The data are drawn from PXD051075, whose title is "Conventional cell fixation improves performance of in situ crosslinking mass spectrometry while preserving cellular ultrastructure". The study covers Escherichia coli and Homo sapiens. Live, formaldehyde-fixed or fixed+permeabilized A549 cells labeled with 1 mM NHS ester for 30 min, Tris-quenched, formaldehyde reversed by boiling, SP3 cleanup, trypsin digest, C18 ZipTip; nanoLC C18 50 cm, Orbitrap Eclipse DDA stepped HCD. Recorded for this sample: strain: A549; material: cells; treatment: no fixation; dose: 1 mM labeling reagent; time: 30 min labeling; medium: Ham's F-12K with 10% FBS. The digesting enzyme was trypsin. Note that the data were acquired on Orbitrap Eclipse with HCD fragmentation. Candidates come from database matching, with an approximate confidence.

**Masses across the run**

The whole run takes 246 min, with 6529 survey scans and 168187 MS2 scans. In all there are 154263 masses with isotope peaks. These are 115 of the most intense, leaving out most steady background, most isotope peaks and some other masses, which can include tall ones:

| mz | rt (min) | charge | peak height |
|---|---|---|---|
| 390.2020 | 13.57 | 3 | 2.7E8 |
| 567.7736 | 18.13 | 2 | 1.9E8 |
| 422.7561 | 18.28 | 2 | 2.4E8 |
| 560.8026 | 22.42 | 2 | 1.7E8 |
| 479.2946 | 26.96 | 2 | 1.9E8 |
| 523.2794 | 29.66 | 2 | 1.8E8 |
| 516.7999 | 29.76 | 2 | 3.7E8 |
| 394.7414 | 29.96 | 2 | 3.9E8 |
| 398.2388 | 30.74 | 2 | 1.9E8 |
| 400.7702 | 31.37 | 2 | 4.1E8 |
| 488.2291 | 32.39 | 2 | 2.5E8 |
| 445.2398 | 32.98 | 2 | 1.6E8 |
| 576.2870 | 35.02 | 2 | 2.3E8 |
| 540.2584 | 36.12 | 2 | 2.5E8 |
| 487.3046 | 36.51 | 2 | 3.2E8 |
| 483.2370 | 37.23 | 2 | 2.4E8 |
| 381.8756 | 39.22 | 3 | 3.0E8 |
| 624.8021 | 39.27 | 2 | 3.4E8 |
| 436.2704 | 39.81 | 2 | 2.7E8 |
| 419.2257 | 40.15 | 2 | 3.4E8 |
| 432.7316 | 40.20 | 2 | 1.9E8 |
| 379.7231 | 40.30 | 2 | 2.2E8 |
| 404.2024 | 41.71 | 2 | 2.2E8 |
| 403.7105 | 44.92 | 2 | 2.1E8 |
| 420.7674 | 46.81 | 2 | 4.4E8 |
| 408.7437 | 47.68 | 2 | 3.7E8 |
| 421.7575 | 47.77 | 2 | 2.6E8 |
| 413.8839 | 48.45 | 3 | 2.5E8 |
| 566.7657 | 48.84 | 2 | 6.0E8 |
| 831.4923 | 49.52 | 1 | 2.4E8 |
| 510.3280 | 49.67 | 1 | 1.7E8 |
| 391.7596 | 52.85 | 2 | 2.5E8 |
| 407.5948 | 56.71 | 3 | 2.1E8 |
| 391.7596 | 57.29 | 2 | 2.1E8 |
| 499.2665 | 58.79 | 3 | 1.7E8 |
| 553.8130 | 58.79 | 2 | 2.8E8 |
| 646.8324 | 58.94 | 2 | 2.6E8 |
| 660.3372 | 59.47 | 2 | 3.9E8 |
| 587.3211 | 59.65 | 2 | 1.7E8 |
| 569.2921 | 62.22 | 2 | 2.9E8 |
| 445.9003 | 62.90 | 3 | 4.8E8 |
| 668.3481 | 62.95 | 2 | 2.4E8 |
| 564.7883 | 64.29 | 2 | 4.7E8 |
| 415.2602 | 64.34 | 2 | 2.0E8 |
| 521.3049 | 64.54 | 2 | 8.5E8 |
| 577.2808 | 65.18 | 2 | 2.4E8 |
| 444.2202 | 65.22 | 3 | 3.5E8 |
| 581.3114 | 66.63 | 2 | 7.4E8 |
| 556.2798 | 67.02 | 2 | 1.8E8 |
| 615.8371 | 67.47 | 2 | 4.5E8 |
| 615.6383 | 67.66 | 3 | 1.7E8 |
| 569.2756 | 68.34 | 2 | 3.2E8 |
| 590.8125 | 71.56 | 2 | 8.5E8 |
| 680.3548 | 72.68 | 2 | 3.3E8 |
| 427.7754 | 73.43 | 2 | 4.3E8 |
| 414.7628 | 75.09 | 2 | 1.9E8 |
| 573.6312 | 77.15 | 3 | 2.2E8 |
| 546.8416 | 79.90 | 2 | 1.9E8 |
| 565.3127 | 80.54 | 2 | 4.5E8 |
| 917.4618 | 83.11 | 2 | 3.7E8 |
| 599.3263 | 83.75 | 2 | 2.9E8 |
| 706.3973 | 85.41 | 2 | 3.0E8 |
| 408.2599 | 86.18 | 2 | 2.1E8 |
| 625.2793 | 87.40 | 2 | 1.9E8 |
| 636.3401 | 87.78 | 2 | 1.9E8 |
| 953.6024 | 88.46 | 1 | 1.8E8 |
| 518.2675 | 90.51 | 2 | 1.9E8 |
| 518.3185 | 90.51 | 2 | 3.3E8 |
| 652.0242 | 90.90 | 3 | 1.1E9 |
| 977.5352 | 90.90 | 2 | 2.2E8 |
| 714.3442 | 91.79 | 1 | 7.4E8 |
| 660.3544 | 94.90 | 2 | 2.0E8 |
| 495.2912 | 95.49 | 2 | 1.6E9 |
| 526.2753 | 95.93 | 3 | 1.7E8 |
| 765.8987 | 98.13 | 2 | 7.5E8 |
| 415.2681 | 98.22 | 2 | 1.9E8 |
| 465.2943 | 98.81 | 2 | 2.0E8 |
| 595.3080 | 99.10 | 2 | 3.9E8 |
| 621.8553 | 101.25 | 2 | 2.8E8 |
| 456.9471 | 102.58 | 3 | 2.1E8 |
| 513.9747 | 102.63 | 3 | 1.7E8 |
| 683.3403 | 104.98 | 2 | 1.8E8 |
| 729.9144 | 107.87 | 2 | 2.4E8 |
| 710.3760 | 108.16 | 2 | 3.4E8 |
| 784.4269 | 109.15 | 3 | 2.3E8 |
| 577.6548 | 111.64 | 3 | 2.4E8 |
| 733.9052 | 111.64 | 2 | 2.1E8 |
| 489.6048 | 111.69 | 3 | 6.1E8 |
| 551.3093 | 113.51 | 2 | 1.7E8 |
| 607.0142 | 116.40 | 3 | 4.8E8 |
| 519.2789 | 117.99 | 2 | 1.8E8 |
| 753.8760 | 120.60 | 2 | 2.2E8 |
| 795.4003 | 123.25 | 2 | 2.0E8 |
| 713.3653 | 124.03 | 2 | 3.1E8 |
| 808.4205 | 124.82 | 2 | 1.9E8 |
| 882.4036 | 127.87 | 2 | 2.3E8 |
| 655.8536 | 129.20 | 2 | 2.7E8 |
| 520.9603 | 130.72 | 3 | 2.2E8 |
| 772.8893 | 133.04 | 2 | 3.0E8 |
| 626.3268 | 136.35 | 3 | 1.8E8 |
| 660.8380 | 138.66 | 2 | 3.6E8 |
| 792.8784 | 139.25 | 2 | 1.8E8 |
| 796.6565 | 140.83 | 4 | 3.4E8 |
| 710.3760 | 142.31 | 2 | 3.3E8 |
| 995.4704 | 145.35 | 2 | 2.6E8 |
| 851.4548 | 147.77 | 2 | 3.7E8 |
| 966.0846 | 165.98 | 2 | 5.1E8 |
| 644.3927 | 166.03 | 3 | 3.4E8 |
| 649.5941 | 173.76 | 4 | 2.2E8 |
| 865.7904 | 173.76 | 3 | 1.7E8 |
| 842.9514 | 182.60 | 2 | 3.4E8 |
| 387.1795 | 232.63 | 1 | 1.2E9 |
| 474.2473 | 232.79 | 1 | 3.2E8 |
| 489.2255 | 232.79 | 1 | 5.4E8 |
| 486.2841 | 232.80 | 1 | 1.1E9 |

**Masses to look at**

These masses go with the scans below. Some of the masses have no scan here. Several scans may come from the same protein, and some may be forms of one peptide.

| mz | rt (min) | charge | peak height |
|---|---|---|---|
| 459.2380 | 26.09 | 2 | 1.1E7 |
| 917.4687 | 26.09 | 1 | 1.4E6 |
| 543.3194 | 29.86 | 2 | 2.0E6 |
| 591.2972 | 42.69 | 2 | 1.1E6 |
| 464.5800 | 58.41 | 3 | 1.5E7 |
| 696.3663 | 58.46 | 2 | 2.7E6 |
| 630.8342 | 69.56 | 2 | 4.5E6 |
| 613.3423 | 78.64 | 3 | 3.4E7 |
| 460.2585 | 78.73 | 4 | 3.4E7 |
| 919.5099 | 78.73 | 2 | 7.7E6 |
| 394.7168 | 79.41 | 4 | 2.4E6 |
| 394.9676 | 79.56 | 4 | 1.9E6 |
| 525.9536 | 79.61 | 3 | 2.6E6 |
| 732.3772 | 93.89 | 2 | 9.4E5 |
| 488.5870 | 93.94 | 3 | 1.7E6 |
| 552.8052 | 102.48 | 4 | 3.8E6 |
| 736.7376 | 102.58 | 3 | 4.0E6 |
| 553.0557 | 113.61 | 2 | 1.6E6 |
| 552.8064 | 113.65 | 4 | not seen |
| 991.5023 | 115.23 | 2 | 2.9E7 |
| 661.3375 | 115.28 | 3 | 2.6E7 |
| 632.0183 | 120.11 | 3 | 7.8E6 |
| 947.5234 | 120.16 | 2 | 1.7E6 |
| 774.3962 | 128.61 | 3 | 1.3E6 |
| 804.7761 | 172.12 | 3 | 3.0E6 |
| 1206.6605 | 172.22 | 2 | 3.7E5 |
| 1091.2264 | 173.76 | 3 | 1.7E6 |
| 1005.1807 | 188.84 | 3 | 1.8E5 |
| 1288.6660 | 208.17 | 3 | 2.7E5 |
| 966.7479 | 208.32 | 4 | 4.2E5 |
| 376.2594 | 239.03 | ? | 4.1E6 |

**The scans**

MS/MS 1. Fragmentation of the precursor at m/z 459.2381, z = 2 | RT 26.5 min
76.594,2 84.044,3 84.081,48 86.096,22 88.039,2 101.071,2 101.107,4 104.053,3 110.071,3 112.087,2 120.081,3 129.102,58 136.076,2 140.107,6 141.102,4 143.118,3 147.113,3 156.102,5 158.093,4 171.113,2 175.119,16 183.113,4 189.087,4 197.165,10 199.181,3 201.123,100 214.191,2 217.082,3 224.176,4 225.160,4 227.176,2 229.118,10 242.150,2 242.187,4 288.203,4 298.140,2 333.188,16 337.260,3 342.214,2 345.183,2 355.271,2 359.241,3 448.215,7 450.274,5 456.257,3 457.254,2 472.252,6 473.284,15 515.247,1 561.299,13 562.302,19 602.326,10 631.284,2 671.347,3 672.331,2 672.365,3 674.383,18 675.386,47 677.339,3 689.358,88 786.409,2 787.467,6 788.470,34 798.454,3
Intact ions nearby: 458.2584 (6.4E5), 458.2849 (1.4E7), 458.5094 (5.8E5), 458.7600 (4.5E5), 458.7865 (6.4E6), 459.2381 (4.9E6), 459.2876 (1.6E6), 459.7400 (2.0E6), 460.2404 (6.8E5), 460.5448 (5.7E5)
Peptide call: DISENK(prop)R
Match probability: 90%
From: Heat shock cognate 71 kDa protein (HSPA8, P11142) (or a close relative)
Labelled peaks:
201.123,a2
689.358,y5
86.096,imm. L/I
175.119,y1
473.284,y3
602.326,y4
229.118,b2
189.087,internal-SE-CO
158.093,y1-NH3
456.257,y3-NH3
671.347,y5-H2O
217.082,internal-SE
359.241,y2
84.044,imm. E-H2O
88.039,a1
345.183,y5 2+
342.214,y2-NH3
298.140,b3-H2O
672.331,y5-NH3
112.087,imm. R-NH3
515.247,internal-SENK(prop)

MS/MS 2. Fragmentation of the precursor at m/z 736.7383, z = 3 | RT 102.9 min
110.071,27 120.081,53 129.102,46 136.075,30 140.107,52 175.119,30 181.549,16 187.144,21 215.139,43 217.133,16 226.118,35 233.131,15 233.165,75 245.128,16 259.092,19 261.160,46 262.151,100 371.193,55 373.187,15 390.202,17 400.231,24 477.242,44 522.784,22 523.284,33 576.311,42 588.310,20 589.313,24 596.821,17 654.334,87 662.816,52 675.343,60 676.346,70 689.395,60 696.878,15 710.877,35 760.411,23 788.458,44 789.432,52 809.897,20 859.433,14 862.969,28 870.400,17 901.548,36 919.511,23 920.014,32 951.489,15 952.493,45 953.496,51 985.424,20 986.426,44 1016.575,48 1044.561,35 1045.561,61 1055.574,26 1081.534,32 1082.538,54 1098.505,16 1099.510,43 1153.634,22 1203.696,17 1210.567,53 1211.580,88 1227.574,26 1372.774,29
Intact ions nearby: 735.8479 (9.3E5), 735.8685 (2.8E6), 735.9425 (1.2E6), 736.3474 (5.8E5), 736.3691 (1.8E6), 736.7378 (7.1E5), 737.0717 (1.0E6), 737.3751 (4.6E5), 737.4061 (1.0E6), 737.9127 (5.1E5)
Peptide call: DAK(prop)LDKSQIHDIVLVGGSTR
Match probability: 90%
From: Heat shock cognate 71 kDa protein (HSPA8, P11142)
Labelled peaks:
654.334,b11 2+
689.395,y7
371.193,b3
1016.575,y10
788.458,y8
477.242,y5
576.311,y6
901.548,y9
710.877,b12 2+
920.014,y17 2+ M+1
175.119,y1
862.969,y16 2+
110.071,imm. H
1055.574,b9
760.411,b13 2+
919.511,y17 2+
1153.634,y11
588.310,b10-NH3 2+
596.821,b10 2+

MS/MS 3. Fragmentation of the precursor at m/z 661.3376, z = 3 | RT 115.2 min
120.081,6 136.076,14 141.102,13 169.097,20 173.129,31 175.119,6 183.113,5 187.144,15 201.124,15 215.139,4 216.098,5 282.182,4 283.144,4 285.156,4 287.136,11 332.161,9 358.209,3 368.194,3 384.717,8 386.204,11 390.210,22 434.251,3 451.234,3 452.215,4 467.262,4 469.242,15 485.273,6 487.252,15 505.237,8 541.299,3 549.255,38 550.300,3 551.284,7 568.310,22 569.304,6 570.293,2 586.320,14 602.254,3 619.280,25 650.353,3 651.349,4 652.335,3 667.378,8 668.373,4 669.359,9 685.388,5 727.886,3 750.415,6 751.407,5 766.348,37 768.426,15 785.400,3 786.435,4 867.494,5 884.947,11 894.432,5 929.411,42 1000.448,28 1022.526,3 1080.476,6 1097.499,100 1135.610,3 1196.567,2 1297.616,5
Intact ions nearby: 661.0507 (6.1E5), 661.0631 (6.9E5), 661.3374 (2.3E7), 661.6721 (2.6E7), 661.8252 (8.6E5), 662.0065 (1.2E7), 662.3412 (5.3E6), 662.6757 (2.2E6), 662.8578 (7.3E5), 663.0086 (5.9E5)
Peptide call: TVTNAVVTVPAYFNDSQR
Match probability: 99%
From: Heat shock cognate 71 kDa protein (HSPA8, P11142)
Labelled peaks:
1097.499,y9
929.411,y7
549.255,y9 2+
766.348,y6
173.129,a2
1000.448,y8
619.280,y5
390.210,y3
568.310,b6-H2O
169.097,internal-PA
201.124,b2
469.242,b5-H2O
487.252,b5
768.426,b8-H2O
586.320,b6
136.076,imm. Y
141.102,internal-PA-CO
386.204,internal-VTNA
287.136,internal-TNA
332.161,internal-PAY
505.237,y4
667.378,b7-H2O
1080.476,y9-NH3
175.119,y1
120.081,imm. F
216.098,internal-TN
183.113,b2-H2O
685.388,b7
1297.616,y11
867.494,b9-H2O
786.435,b8
285.156,internal-NAV
602.254,y5-NH3
1196.567,y10

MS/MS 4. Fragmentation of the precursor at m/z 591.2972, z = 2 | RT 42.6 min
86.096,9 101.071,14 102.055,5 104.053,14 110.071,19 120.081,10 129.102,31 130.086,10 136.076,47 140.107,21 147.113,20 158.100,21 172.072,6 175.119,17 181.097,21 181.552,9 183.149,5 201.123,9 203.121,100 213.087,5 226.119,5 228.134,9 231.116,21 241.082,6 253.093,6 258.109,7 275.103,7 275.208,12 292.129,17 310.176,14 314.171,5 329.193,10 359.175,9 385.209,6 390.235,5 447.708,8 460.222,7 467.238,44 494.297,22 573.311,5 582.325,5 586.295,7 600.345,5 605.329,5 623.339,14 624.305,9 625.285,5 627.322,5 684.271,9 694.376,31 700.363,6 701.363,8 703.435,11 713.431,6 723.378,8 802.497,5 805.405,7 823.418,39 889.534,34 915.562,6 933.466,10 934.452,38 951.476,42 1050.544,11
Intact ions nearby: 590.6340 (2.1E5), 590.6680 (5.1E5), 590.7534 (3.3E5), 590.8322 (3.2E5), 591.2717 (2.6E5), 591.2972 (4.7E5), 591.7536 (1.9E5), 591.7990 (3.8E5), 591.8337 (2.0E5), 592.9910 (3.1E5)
Peptide call: MVQEAEK(prop)YK
Match probability: 90%
From: Heat shock cognate 71 kDa protein (HSPA8, P11142) (or a close relative)
Labelled peaks:
203.121,a2
136.076,imm. Y
467.238,y7-H2O 2+
951.476,y7
823.418,y6
934.452,y7-NH3
694.376,y5
129.102,y1-H2O
494.297,y3
231.116,b2
147.113,y1
104.053,imm. M
310.176,y2
623.339,y4
101.071,imm. Q
1050.544,y8
933.466,y7-H2O
130.086,y1-NH3
359.175,b3
228.134,internal-VQ
258.109,internal-QE
805.405,y6-H2O
385.209,internal-AEK(prop)
605.329,y4-H2O
314.171,internal-EK(prop)
102.055,imm. E

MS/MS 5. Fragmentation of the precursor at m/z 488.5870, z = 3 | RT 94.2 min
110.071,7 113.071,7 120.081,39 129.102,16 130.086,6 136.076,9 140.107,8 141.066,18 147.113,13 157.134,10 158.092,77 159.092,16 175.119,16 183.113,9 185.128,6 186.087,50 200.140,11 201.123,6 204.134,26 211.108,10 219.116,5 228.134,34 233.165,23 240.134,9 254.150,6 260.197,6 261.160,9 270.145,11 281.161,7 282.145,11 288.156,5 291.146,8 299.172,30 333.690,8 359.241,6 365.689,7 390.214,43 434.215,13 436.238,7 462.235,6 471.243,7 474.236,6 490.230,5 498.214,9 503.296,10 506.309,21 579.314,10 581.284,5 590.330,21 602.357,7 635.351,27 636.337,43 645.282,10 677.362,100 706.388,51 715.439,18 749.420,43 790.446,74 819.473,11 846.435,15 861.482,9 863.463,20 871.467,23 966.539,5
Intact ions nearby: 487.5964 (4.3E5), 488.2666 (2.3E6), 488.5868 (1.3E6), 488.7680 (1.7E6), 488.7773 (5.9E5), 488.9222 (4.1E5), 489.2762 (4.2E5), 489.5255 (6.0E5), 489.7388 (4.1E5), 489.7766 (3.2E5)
Peptide call: M(ox)VNHFIAEFK(prop)R
Match probability: 90%
From: Heat shock cognate 71 kDa protein (HSPA8, P11142)
Labelled peaks:
158.092,y1-NH3
706.388,y5
120.081,imm. F
635.351,y4
506.309,y3
175.119,y1
434.215,b4-CH4SO
819.473,y6
645.282,b5
183.113,b2-CH4SO
498.214,b4
110.071,imm. H
359.241,y2
219.116,a2
581.284,b5-CH4SO
966.539,y7

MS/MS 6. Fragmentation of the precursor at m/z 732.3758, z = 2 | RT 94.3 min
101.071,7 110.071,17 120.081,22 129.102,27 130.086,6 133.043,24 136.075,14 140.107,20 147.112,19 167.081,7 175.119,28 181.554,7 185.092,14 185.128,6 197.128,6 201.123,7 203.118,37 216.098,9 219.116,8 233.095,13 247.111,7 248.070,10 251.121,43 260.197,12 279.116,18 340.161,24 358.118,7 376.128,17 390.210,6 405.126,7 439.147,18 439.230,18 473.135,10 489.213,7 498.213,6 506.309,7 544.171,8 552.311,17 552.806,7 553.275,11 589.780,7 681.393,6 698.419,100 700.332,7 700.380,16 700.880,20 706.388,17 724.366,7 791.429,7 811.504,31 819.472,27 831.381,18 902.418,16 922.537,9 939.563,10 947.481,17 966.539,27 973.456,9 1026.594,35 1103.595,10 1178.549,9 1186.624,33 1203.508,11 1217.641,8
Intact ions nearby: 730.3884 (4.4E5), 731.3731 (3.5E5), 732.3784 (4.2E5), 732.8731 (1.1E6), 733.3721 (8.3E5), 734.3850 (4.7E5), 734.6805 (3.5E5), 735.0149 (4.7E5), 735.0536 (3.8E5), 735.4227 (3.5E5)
Same neutral mass as scan 5, at another charge and at about the same time. Shared peaks include scan 5's b4, y1, y3, y5, y6 and y7.
Peptide call: M(ox)VNHFIAEFK(prop)R
Match probability: 90%
From: Heat shock cognate 71 kDa protein (HSPA8, P11142)
Labelled peaks:
175.119,y1
819.472,y6
966.539,y7
120.081,imm. F
700.880,precursor-CH4SO 2+ M+1
110.071,imm. H
706.388,y5
700.380,precursor-CH4SO 2+
1103.595,y8
219.116,a2
1217.641,y9
247.111,b2
506.309,y3
498.213,b4

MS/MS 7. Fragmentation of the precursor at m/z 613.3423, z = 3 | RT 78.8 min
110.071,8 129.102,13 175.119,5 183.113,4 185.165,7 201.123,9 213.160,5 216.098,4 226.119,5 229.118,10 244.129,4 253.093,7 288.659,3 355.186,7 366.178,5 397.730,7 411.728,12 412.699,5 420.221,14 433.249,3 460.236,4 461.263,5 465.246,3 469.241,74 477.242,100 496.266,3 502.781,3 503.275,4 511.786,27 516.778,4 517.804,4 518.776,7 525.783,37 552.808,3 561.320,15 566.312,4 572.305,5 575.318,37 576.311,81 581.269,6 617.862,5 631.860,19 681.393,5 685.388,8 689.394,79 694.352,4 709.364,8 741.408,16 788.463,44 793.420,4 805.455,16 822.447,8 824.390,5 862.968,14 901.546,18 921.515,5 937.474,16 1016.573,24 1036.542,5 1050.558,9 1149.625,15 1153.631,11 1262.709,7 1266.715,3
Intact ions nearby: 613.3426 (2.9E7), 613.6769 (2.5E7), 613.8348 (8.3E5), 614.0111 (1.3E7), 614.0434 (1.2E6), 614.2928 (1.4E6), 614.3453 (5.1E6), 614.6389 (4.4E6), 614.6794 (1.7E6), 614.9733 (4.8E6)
Relative to scan 2, this peptide measures about 370.19 Da lighter. Shared peaks include that scan's y5, y6, y7, y8, y9, y10, y11 and y16 2+. Shifted by that mass, divided by the ion's charge: that scan's b9 to 685.388 (b6 here), b10 2+ to 411.728 (b7 2+ here), b11 2+ to 469.241 (b8 2+ here), b12 2+ to 525.783 (b9 2+ here), b13 2+ to 575.318 (b10 2+ here).
Peptide call: LDKSQIHDIVLVGGSTR
Match probability: 99%
From: Heat shock cognate 71 kDa protein (HSPA8, P11142)
Labelled peaks:
477.242,y5
576.311,y6
689.394,y7
469.241,b8 2+
788.463,y8
575.318,b10 2+
525.783,b9 2+
1016.573,y10
631.860,b11 2+
901.546,y9
805.455,y15 2+
937.474,b8
741.408,y14 2+
1149.625,b10
862.968,y16 2+
420.221,y4
411.728,b7 2+
1153.631,y11
229.118,b2
201.123,a2
1050.558,b9
685.388,b6
822.447,b7
110.071,imm. H
185.165,internal-IV-CO
253.093,internal-HD
1262.709,b11
213.160,internal-IV
572.305,b5
681.393,b12 2+
175.119,y1
366.178,internal-IHD
244.129,internal-DK
460.236,b8-H2O 2+
216.098,internal-SQ
516.778,b9-H2O 2+
566.312,b10-H2O 2+
288.659,y6 2+
465.246,internal-HDIV
1266.715,y12

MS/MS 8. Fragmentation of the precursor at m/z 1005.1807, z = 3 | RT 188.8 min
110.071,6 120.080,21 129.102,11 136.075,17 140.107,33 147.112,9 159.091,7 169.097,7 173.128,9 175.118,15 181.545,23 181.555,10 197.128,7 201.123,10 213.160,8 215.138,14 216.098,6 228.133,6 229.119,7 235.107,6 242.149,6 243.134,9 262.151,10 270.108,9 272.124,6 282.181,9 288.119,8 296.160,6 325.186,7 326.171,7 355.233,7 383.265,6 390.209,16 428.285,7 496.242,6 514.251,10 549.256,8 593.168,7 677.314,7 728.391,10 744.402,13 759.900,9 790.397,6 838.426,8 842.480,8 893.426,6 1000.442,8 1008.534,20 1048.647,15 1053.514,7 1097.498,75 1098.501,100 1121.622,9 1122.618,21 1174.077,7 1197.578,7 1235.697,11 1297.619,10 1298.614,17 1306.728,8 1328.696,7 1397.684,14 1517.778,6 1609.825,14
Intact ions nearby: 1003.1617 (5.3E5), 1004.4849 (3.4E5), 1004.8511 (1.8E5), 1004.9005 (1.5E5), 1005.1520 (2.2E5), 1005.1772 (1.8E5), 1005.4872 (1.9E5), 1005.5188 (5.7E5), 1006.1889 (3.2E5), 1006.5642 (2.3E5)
Peptide call: EIAEAYLGK(prop)TVTNAVVTVPAYFNDSQR as its M+1 isotope
Match probability: 40%
From: Heat shock cognate 71 kDa protein (HSPA8, P11142), if the peptide is right
Labelled peaks:
1098.501,y9 M+1
1097.498,y9
120.080,imm. F
1298.614,y11 M+1
136.075,imm. Y
390.209,y3
175.118,y1
215.138,a2
514.251,b5
1297.619,y11
243.134,b2
549.256,y9 2+
1000.442,y8
677.314,b6
355.233,internal-LGK(prop)
296.160,b3-H2O
790.397,b7
496.242,b5-H2O
1517.778,b14
272.124,internal-AEA

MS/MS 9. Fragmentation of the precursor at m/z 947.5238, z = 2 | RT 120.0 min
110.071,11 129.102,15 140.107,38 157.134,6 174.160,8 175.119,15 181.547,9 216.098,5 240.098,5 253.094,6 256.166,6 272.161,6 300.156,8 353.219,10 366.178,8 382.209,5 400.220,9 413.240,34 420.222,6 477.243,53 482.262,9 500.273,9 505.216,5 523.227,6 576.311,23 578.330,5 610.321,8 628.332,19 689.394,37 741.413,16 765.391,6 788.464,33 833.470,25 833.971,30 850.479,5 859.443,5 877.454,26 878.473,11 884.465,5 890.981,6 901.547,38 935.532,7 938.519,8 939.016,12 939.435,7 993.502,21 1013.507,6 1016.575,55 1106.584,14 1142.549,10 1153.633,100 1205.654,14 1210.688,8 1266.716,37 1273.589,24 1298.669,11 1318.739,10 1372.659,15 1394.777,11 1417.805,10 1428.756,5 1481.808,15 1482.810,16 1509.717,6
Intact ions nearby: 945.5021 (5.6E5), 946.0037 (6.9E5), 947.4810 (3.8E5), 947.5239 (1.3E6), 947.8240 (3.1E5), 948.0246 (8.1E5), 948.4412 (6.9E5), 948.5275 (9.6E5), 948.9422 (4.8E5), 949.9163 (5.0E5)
Relative to scan 7, the neutral mass is about 56.03 Da heavier. Shared peaks include that scan's y5, y6, y7, y8, y9, y10, y11 and y12. Moved by the same mass: scan 7's b5 to 628.332, b6 to 741.413, b7 to 878.473, b8 to 993.502, b9 to 1106.584.
Peptide call: LDK(prop)SQIHDIVLVGGSTR
Match probability: 90%
From: Heat shock cognate 71 kDa protein (HSPA8, P11142)
Labelled peaks:
1153.633,y11
1016.575,y10
477.243,y5
901.547,y9
1266.716,y12
689.394,y7
413.240,b3
788.464,y8
833.971,y15 2+ M+1
833.470,y15 2+
576.311,y6
993.502,b8
628.332,b5
1482.810,y14 M+1
741.413,b6
1481.808,y14
175.119,y1
1205.654,b10
1106.584,b9
939.016,precursor-NH3 2+
110.071,imm. H
878.473,b7
1394.777,y13
1417.805,b12
1318.739,b11
482.262,b4-H2O
500.273,b4
400.220,internal-K(prop)SQ
366.178,internal-IHD
610.321,b5-H2O
938.519,precursor-H2O 2+
300.156,internal-DK(prop)
890.981,y16 2+
272.161,internal-K(prop)S
420.222,y4
253.094,internal-HD
850.479,a7
382.209,internal-K(prop)SQ-H2O
216.098,internal-SQ

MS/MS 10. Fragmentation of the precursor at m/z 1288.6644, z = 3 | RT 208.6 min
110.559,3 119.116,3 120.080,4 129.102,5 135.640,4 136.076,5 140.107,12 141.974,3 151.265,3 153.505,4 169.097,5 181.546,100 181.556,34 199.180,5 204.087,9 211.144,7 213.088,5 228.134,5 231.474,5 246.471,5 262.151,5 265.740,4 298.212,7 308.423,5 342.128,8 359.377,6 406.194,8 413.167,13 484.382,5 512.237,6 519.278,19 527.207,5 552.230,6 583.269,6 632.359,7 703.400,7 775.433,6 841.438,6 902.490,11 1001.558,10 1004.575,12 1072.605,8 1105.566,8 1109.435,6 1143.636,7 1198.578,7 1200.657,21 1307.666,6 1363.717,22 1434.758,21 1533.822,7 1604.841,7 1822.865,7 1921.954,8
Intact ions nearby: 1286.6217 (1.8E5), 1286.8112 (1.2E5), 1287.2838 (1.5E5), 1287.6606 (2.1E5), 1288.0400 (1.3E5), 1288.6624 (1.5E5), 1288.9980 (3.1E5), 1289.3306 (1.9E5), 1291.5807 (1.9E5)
Peptide call: LLQDFFN(deam)GK(prop)ELNKSINPDEAVAYGAAVQAAILSGDK
Match probability: 20%
Alternative assignments: LLQDFFNGK(prop)ELNKSINPDEAVAYGAAVQAAILSGDK as its M+1 isotope [5%]
From: Heat shock cognate 71 kDa protein (HSPA8, P11142), if the peptide is right
Labelled peaks, taking the likeliest candidate:
1363.717,y14
1200.657,y13
1434.758,y15
519.278,y5
413.167,internal-PDEA
902.490,y9
1001.558,y10
1072.605,y11
406.194,y4
342.128,internal-PDE
632.359,y6
703.400,y7
1604.841,b13
1143.636,y12
1533.822,y16
298.212,internal-AIL
512.237,internal-PDEAV
583.269,internal-PDEAVA
136.076,imm. Y
199.180,a2
129.102,y1-H2O
120.080,imm. F

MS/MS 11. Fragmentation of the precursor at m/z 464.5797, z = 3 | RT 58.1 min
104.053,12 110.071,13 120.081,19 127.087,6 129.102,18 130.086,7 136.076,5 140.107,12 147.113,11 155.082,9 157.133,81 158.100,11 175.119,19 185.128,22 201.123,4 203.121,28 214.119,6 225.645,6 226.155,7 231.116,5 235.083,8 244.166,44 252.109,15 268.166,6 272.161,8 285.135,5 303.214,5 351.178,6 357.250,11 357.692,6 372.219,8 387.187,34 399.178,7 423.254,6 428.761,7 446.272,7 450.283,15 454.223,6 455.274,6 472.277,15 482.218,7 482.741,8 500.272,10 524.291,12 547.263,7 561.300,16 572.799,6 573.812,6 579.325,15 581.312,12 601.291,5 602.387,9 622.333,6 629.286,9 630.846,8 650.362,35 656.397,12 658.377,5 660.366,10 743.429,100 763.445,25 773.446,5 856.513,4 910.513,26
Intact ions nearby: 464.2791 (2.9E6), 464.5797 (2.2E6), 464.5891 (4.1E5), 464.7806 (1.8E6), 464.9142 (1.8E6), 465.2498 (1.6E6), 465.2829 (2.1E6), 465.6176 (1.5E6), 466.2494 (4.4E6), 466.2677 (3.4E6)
Peptide call: MVNHFIAEFKR
Match probability: 99%
From: Heat shock cognate 71 kDa protein (HSPA8, P11142)
Labelled peaks:
650.362,y5
203.121,a2
910.513,y7
763.445,y6
175.119,y1
120.081,imm. F
579.325,y4
450.283,y3
110.071,imm. H
524.291,y8 2+
104.053,imm. M
581.312,y9 2+
629.286,b5
630.846,y10 2+
399.178,internal-NHF
482.218,b4
225.645,y3 2+
572.799,y9-NH3 2+
454.223,a4
622.333,y10-NH3 2+
351.178,internal-VNH
303.214,y2
231.116,b2
601.291,a5

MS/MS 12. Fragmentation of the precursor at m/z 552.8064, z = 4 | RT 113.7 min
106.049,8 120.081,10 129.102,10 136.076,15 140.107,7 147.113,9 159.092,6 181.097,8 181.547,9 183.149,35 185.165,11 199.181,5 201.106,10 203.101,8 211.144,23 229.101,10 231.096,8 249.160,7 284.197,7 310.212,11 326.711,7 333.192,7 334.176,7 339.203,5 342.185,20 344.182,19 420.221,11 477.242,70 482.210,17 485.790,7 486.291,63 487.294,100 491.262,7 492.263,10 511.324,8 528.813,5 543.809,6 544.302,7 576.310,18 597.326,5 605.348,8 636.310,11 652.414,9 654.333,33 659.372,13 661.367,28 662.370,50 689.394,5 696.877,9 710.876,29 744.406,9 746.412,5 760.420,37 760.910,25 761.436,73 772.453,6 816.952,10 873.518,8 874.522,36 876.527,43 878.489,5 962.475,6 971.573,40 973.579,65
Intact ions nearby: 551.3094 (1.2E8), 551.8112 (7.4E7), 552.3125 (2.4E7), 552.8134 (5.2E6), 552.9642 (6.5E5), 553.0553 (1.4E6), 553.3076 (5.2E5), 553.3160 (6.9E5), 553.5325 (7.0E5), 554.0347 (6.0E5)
Peptide call: DAK(prop)LDKSQIHDIVLVGGSTR
Match probability: 20%
Alternative assignments: DAKLDK(prop)SQIHDIVLVGGSTR [15%]
From: Heat shock cognate 71 kDa protein (HSPA8, P11142), if the peptide is right
Labelled peaks, taking the likeliest candidate:
477.242,y5
654.333,b11 2+
710.876,b12 2+
576.310,y6
420.221,y4
816.952,b14 2+
689.394,y7

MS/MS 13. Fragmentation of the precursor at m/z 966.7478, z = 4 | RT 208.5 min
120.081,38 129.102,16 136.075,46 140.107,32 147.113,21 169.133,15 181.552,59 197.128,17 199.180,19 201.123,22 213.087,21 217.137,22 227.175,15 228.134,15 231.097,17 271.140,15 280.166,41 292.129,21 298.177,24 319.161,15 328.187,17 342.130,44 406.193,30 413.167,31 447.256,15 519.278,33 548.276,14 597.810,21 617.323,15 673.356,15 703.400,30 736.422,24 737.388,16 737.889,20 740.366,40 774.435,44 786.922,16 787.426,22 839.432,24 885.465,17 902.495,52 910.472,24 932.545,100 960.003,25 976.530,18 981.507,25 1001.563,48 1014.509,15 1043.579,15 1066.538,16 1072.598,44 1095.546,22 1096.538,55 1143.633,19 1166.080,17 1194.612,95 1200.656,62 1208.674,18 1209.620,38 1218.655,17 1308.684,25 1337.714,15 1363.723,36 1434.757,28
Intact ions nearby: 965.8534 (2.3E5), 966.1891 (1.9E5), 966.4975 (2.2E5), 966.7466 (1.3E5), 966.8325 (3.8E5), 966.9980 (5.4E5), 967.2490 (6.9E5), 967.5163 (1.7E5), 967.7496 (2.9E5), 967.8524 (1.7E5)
Peptide call: LLQDFFNGK(cam)ELNKSINPDEAVAYGAAVQAAILSGDK
Match probability: 35%
Alternative assignments: LLQDFFNGKELNK(cam)SINPDEAVAYGAAVQAAILSGDK [25%]
From: Heat shock cognate 71 kDa protein (HSPA8, P11142), if the peptide is right
Labelled peaks, taking the likeliest candidate:
1194.612,y24 2+
1200.656,y13
902.495,y9
1001.563,y10
136.075,imm. Y
774.435,y8
1072.598,y11
342.130,internal-PDE
120.081,imm. F
1363.723,y14
519.278,y5
413.167,internal-PDEA
406.193,y4
703.400,y7
1434.757,y15
960.003,b16 2+
201.123,internal-SI
213.087,internal-PD
147.113,y1
292.129,internal-AYG
199.180,a2
1143.633,y12
1166.080,b20 2+
885.465,y9-NH3
129.102,y1-H2O
228.134,internal-LN
319.161,y3
617.323,b5
227.175,b2
271.140,internal-QAA

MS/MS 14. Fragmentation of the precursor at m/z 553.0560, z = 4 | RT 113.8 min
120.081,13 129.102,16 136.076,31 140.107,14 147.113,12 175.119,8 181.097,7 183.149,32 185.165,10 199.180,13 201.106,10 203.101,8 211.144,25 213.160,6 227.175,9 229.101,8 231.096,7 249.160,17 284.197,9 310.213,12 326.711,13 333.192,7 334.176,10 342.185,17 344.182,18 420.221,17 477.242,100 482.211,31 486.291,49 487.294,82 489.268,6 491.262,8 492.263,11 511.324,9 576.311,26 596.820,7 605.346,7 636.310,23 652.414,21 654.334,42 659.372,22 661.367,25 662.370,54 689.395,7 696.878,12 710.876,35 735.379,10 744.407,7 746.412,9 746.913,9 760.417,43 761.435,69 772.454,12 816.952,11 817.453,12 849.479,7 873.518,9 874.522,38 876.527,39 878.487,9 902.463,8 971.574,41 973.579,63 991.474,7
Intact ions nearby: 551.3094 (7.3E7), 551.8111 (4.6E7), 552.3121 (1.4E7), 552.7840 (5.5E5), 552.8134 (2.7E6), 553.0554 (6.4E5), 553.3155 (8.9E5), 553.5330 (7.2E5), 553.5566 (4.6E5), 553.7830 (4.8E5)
Peptide call: DAK(prop)LDKSQIHDIVLVGGSTR as its M+1 isotope
Match probability: 20%
Alternative assignments: DAKLDK(prop)SQIHDIVLVGGSTR as its M+1 isotope [15%]
From: Heat shock cognate 71 kDa protein (HSPA8, P11142), if the peptide is right
Labelled peaks, taking the likeliest candidate:
477.242,y5
760.417,b13 2+
654.334,b11 2+
710.876,b12 2+
576.311,y6
420.221,y4
817.453,b14 2+ M+1
816.952,b14 2+
175.119,y1
596.820,b10 2+
689.395,y7

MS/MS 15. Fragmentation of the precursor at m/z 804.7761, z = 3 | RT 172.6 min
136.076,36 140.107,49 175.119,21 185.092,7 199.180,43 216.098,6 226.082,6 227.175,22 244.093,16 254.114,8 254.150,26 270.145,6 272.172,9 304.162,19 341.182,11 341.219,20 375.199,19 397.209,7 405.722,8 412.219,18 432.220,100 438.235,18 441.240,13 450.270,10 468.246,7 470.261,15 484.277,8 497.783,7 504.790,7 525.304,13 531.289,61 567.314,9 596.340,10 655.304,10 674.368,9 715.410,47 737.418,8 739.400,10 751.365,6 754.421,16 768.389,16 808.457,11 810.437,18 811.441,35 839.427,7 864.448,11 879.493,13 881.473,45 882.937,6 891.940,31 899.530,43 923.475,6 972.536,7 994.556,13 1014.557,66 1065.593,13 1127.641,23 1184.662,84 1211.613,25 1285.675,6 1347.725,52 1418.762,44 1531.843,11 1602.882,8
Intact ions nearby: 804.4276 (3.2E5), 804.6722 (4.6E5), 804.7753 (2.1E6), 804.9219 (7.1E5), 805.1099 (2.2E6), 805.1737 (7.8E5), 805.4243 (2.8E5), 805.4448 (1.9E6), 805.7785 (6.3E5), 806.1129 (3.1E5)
Peptide call: IINEPTAAAIAYGLDK(prop)K(prop)VGAER
Match probability: 90%
From: Heat shock cognate 71 kDa protein (HSPA8, P11142)
Labelled peaks:
432.220,y4
1184.662,y10
1014.557,y8
531.289,y5
1347.725,y11
715.410,y6
881.473,b9
1418.762,y12
199.180,a2
899.530,y7
136.076,imm. Y
1127.641,y9
227.175,b2
175.119,y1
341.219,b3
375.199,y3
304.162,y2
412.219,internal-PTAAA
810.437,b8
244.093,internal-NE
470.261,b4
1065.593,b11
994.556,b10
525.304,internal-PTAAAI
341.182,internal-PTAA
1531.843,y13
864.448,b9-NH3
450.270,y7 2+
739.400,b7
567.314,b5
674.368,y11 2+
484.277,internal-DK(prop)K(prop)
1602.882,y14
270.145,internal-PTA
1285.675,b13
216.098,internal-NE-CO
226.082,internal-NE-H2O

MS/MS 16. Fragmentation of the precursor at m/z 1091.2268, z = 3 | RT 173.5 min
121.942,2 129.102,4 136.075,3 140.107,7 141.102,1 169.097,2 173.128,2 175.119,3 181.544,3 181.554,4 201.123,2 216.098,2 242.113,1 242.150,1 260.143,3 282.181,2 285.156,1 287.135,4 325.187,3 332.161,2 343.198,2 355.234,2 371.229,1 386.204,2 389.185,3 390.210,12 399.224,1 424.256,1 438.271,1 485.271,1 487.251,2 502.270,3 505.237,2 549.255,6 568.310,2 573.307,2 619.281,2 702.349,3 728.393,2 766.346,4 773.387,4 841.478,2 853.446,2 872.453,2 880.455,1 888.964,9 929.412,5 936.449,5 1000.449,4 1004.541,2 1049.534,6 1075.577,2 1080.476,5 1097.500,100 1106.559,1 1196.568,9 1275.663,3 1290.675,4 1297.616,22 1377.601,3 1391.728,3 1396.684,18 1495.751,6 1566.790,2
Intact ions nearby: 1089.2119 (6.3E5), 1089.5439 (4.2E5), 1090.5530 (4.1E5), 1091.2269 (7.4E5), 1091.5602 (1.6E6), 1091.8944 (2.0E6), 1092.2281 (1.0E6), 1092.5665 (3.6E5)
Against scan 3, the neutral mass is about 1289.67 Da heavier. Shared peaks include scan 3's y5, y6, y7, y8, y9, y9 2+, y10 and y11.
Peptide call: MKEIAEAYLGK(prop)TVTNAVVTVPAYFNDSQR
Match probability: 90%
From: Heat shock cognate 71 kDa protein (HSPA8, P11142)
Labelled peaks:
1097.500,y9
1297.616,y11
1396.684,y12
390.210,y3
888.964,b16 2+
1196.568,y10
549.255,y9 2+
1495.751,y13
1049.534,b9
929.412,y7
1080.476,y9-NH3
936.449,b8
773.387,b7
1000.449,y8
1290.675,b11
287.135,internal-TNA
766.346,y6
389.185,b3
175.119,y1
702.349,b6
502.270,b4
325.187,internal-GK(prop)T-H2O
136.075,imm. Y
1391.728,b12
260.143,b2
573.307,b5
386.204,internal-VTNA
201.123,internal-TV
343.198,internal-GK(prop)T
169.097,internal-PA
619.281,y5
216.098,internal-TN
332.161,internal-PAY
1566.790,y14
853.446,b15 2+
505.237,y4
355.234,internal-LGK(prop)
173.128,internal-TV-CO
1106.559,b10
242.150,internal-GK(prop)
285.156,internal-NAV
880.455,b16-NH3 2+
371.229,internal-KEI
141.102,internal-PA-CO

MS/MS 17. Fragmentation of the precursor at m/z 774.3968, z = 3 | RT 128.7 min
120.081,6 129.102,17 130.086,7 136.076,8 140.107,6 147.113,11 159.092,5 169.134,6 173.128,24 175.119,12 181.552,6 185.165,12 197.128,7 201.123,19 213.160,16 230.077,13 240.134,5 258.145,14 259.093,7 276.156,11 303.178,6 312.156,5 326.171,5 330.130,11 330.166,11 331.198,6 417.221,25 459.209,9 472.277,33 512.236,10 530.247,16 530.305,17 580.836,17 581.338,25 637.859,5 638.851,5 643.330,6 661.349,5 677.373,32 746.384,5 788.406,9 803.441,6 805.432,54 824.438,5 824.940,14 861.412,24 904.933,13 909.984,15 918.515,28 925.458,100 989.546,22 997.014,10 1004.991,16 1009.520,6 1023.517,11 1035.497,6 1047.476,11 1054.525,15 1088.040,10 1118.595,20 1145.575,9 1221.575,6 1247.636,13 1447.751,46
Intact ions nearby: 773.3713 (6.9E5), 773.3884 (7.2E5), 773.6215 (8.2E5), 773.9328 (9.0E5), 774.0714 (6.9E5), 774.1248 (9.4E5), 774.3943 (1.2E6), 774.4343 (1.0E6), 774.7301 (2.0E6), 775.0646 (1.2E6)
Peptide call: ARFEELN(deam)ADLFRGTLDPVEK
Match probability: 90%
From: Heat shock cognate 71 kDa protein (HSPA8, P11142)
Labelled peaks:
925.458,b16 2+
472.277,y4
861.412,b7
129.102,y1-H2O
258.145,y2-H2O
276.156,y2
1023.517,b18 2+
147.113,y1
330.166,internal-TLD
1047.476,b9
1088.040,b19 2+
788.406,y14 2+
130.086,y1-NH3
120.081,imm. F
326.171,internal-LDP
637.859,y11 2+
746.384,b6
312.156,internal-DPV

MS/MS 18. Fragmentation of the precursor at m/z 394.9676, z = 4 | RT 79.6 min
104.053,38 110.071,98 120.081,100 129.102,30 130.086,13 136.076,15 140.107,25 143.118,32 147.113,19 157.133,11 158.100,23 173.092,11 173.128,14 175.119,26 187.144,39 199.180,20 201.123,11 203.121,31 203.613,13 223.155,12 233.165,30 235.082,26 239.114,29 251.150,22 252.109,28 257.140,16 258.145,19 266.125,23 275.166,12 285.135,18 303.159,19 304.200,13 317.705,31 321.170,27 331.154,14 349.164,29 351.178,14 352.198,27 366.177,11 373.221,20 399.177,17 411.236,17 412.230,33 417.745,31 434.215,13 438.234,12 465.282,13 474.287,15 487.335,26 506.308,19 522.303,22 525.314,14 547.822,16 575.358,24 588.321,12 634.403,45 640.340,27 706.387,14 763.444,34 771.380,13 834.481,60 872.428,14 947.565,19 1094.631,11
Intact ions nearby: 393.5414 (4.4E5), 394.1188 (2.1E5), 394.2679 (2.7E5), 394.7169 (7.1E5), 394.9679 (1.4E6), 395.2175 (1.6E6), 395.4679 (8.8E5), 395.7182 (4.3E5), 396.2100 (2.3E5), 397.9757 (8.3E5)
Peptide call: MVNHFIAEFK(prop)RK as its M+1 isotope
Match probability: 90%
From: Heat shock cognate 71 kDa protein (HSPA8, P11142)
Labelled peaks:
120.081,imm. F
110.071,imm. H
834.481,y6
634.403,y4
104.053,imm. M
763.444,y5
317.705,y4 2+
203.121,a2
417.745,y6 2+
129.102,y1-H2O
252.109,internal-NH
487.335,y3
373.221,y5-H2O 2+
147.113,y1
947.565,y7
285.135,internal-HF
411.236,y9 3+
399.177,internal-NHF
257.140,internal-HF-CO
547.822,y8 2+
474.287,y7 2+
351.178,internal-VNH
130.086,y1-NH3
465.282,y7-H2O 2+
1094.631,y8

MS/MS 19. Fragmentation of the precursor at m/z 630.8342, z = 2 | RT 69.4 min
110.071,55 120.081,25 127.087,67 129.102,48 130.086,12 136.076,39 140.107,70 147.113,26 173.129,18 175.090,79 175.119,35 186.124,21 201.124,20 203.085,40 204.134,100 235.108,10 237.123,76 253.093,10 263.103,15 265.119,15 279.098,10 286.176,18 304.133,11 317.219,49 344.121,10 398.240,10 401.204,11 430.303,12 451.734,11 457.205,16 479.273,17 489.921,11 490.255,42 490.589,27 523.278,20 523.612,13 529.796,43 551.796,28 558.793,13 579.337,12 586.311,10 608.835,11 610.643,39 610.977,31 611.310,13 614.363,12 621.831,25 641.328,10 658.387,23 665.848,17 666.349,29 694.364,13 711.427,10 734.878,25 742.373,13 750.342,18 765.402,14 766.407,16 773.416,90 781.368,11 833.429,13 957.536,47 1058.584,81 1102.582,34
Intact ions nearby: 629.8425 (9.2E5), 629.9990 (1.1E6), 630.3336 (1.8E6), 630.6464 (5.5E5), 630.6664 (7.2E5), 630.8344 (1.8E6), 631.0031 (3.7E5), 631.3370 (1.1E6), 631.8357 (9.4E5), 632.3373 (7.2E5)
Peptide call: AMTK(prop)DNNLLGK
Match probability: 90%
From: Heat shock cognate 71 kDa protein (HSPA8, P11142) (or a close relative)
Labelled peaks:
204.134,y2
773.416,y7
1058.584,y9
175.090,a2
317.219,y3
129.102,y1-H2O
957.536,y8
529.796,y9 2+
203.085,b2
147.113,y1
621.831,precursor-H2O 2+
658.387,y6
186.124,y2-H2O
479.273,y8 2+
457.205,internal-DNNL
130.086,y1-NH3
430.303,y4
304.133,b3
401.204,internal-TK(prop)D
586.311,y10-H2O 2+
344.121,internal-DNN
398.240,internal-NLLG

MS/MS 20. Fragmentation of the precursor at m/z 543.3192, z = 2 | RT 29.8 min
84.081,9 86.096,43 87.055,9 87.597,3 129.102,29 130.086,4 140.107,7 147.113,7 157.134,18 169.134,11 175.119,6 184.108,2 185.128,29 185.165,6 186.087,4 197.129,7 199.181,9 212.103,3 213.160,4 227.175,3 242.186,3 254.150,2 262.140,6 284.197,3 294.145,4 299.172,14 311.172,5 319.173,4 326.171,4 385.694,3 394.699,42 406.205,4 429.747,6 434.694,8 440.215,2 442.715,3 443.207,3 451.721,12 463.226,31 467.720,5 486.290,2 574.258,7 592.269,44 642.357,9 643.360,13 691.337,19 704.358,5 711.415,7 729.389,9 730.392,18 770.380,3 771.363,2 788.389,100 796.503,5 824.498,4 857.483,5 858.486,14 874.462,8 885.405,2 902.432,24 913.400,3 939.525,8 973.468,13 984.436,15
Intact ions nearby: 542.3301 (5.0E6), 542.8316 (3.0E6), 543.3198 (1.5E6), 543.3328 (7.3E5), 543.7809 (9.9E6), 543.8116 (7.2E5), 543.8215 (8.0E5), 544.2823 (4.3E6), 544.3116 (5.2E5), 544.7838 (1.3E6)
Peptide call: ALRDAK(prop)LDK
Match probability: 50%
From: Heat shock cognate 71 kDa protein (HSPA8, P11142) (or a close relative), if the peptide is right
Labelled peaks:
86.096,imm. L/I
185.128,b2
129.102,y1-H2O
157.134,a2
84.081,imm. K-NH3
939.525,b8
711.415,b6
147.113,y1
262.140,y2
796.503,a7
824.498,b7
130.086,y1-NH3

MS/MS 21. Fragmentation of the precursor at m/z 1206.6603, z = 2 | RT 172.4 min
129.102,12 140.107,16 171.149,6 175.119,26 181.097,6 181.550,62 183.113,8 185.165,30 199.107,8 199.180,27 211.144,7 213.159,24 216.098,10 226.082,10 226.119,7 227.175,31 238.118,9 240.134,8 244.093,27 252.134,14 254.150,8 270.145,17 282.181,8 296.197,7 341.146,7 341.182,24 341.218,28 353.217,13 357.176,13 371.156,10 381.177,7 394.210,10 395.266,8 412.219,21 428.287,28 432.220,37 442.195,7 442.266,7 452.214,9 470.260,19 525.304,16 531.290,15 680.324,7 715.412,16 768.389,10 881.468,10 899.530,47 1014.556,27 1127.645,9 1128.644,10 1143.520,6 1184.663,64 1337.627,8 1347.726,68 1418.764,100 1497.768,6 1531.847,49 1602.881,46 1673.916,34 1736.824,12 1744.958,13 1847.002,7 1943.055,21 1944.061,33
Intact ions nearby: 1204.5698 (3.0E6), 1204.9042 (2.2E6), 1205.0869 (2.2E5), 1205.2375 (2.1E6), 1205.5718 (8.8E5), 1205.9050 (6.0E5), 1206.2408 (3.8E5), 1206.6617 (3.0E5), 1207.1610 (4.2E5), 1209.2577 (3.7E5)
The same neutral mass as scan 15, in a different charge state and at about the same time. The peaks in common include that scan's y7, y8, y9, y10, y11, y12, y13 and y14.
Peptide call: IINEPTAAAIAYGLDK(prop)K(prop)VGAER
Match probability: 90%
From: Heat shock cognate 71 kDa protein (HSPA8, P11142)
Labelled peaks:
1418.764,y12
1347.726,y11
1184.663,y10
1531.847,y13
899.530,y7
1602.881,y14
432.220,y4
1673.916,y15
1944.061,y18 M+1
227.175,b2
341.218,b3
244.093,internal-NE
1014.556,y8
199.180,a2
175.119,y1
341.182,internal-PTAA
412.219,internal-PTAAA
1943.055,y18
470.260,b4
270.145,internal-PTA
715.412,y6
525.304,internal-PTAAAI
531.290,y5
252.134,internal-PTA-H2O
357.176,internal-INE
1744.958,y16
216.098,internal-NE-CO
881.468,b9
226.082,internal-NE-H2O
1128.644,y9 M+1
1127.645,y9
199.107,internal-PT
341.146,internal-NEP
442.266,a4
442.195,internal-NEPT
181.097,internal-PT-H2O

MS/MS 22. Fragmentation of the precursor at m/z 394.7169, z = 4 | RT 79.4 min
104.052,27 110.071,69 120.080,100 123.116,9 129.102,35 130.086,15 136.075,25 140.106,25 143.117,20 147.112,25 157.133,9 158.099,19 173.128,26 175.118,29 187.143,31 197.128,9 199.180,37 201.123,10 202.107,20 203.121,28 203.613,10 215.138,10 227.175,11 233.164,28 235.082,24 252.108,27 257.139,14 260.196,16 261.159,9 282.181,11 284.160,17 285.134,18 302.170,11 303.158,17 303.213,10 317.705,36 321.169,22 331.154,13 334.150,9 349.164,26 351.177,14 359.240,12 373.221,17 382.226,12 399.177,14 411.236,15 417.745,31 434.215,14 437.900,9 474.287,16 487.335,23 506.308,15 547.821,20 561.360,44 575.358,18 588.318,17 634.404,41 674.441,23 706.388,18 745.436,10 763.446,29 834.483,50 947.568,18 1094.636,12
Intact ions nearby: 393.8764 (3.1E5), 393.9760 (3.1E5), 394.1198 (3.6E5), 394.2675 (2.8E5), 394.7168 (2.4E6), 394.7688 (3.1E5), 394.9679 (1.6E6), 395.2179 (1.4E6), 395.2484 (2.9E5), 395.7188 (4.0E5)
Against scan 11, this peptide measures about 184.12 Da heavier. Shifted by that mass, divided by the ion's charge: that scan's y2 to 487.335 (y3 here), y3 to 634.404 (y4 here), y3 2+ to 317.705 (y4 2+ here), y4 to 763.446 (y5 here), y5 to 834.483 (y6 here).
Peptide call: MVNHFIAEFK(prop)RK
Match probability: 90%
From: Heat shock cognate 71 kDa protein (HSPA8, P11142)
Labelled peaks:
120.080,imm. F
110.071,imm. H
834.483,y6
634.404,y4
317.705,y4 2+
129.102,y1-H2O
417.745,y6 2+
763.446,y5
233.164,internal-FI-CO
203.121,a2
252.108,internal-NH
104.052,imm. M
147.112,y1
487.335,y3
547.821,y8 2+
947.568,y7
285.134,internal-HF
373.221,y5-H2O 2+
474.287,y7 2+
130.086,y1-NH3
411.236,y9 3+
399.177,internal-NHF
257.139,internal-HF-CO
351.177,internal-VNH
1094.636,y8
382.226,y5 2+
303.213,y2
745.436,y5-H2O
261.159,internal-FI

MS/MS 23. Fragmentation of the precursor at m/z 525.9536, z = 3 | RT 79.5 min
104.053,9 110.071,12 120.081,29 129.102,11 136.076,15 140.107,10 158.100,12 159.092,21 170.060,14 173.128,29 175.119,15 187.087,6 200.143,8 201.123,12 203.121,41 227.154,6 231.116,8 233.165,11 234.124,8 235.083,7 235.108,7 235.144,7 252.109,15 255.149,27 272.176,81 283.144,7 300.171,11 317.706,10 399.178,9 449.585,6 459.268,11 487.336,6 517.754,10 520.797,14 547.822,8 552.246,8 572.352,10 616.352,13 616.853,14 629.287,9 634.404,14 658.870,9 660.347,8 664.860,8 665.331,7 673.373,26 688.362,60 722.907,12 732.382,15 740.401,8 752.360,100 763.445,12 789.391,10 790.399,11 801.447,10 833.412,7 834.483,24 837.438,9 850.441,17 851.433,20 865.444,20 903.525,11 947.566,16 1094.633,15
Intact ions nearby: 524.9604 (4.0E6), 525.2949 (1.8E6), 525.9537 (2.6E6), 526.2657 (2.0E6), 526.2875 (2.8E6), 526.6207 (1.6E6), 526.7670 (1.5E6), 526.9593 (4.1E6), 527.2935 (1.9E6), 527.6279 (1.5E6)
The same neutral mass as scan 22, at another charge and at about the same time. Recurring here: that scan's y3, y4, y4 2+, y5, y6, y7, y8 and y8 2+.
Peptide call: MVNHFIAEFK(prop)RK
Match probability: 85%
From: Heat shock cognate 71 kDa protein (HSPA8, P11142)
Labelled peaks:
203.121,a2
120.081,imm. F
673.373,y10 2+
834.483,y6
947.566,y7
1094.633,y8
616.853,y9 2+ M+1
634.404,y4
616.352,y9 2+
110.071,imm. H
722.907,y11 2+
763.445,y5
129.102,y1-H2O
317.706,y4 2+
104.053,imm. M
629.287,b5
399.178,internal-NHF
231.116,b2
547.822,y8 2+
664.860,y10-NH3 2+
487.336,y3

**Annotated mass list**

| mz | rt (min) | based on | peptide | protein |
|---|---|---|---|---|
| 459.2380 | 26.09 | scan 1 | DISENK(prop)R | HSPA8 (or a close relative) |
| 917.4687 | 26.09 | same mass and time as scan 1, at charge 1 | DISENK(prop)R | HSPA8 (or a close relative) |
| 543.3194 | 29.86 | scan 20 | ALRDAK(prop)LDK (only a guess) | HSPA8 (or a close relative), if the peptide is right |
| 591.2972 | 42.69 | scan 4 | MVQEAEK(prop)YK | HSPA8 (or a close relative) |
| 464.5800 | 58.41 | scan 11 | MVNHFIAEFKR | HSPA8 |
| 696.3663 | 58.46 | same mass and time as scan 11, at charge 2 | MVNHFIAEFKR | HSPA8 |
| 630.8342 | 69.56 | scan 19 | AMTK(prop)DNNLLGK | HSPA8 (or a close relative) |
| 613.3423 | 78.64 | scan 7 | LDKSQIHDIVLVGGSTR | HSPA8 |
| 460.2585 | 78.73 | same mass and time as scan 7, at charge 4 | LDKSQIHDIVLVGGSTR | HSPA8 |
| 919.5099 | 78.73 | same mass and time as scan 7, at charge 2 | LDKSQIHDIVLVGGSTR | HSPA8 |
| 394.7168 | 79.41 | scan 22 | MVNHFIAEFK(prop)RK | HSPA8 |
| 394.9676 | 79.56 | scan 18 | MVNHFIAEFK(prop)RK as its M+1 isotope | HSPA8 |
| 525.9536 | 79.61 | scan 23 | MVNHFIAEFK(prop)RK | HSPA8 |
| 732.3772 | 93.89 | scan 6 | M(ox)VNHFIAEFK(prop)R | HSPA8 |
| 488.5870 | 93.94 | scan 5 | M(ox)VNHFIAEFK(prop)R | HSPA8 |
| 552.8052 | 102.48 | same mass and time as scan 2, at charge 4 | DAK(prop)LDKSQIHDIVLVGGSTR | HSPA8 |
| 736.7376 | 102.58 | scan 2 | DAK(prop)LDKSQIHDIVLVGGSTR | HSPA8 |
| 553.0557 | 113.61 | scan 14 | DAK(prop)LDKSQIHDIVLVGGSTR as its M+1 isotope (only a guess) | HSPA8, if the peptide is right |
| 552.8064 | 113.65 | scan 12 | DAK(prop)LDKSQIHDIVLVGGSTR (only a guess) | HSPA8, if the peptide is right |
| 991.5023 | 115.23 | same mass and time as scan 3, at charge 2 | TVTNAVVTVPAYFNDSQR | HSPA8 |
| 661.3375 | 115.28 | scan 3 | TVTNAVVTVPAYFNDSQR | HSPA8 |
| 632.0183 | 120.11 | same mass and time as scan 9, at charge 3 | LDK(prop)SQIHDIVLVGGSTR | HSPA8 |
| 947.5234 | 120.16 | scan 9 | LDK(prop)SQIHDIVLVGGSTR | HSPA8 |
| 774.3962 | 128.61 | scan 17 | ARFEELN(deam)ADLFRGTLDPVEK | HSPA8 |
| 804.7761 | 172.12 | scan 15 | IINEPTAAAIAYGLDK(prop)K(prop)VGAER | HSPA8 |
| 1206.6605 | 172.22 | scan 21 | IINEPTAAAIAYGLDK(prop)K(prop)VGAER | HSPA8 |
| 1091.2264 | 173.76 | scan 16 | MKEIAEAYLGK(prop)TVTNAVVTVPAYFNDSQR | HSPA8 |
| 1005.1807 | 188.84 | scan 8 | EIAEAYLGK(prop)TVTNAVVTVPAYFNDSQR as its M+1 isotope (only a guess) | HSPA8, if the peptide is right |
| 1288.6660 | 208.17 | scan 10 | LLQDFFN(deam)GK(prop)ELNKSINPDEAVAYGAAVQAAILSGDK (only a guess) | HSPA8, if the peptide is right |
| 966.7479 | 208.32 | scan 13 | LLQDFFNGK(cam)ELNKSINPDEAVAYGAAVQAAILSGDK (only a guess) | HSPA8, if the peptide is right |
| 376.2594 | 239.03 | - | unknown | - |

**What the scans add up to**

- Scans 1, 2, 3, 4, 5, 6, 7, 9, 11, 15, 16, 17, 18, 19, 21, 22 and 23: 11 peptides of Heat shock cognate 71 kDa protein (HSPA8, P11142). These scans cover residues 127-155, 172-193, 237-248, 252-258, 300-319, 323-342, 448-458 and 518-526 of its 646 residues. 3 of the peptides could also come from a close relative. Scans 8, 10, 12, 13, 14 and 20 may belong here too.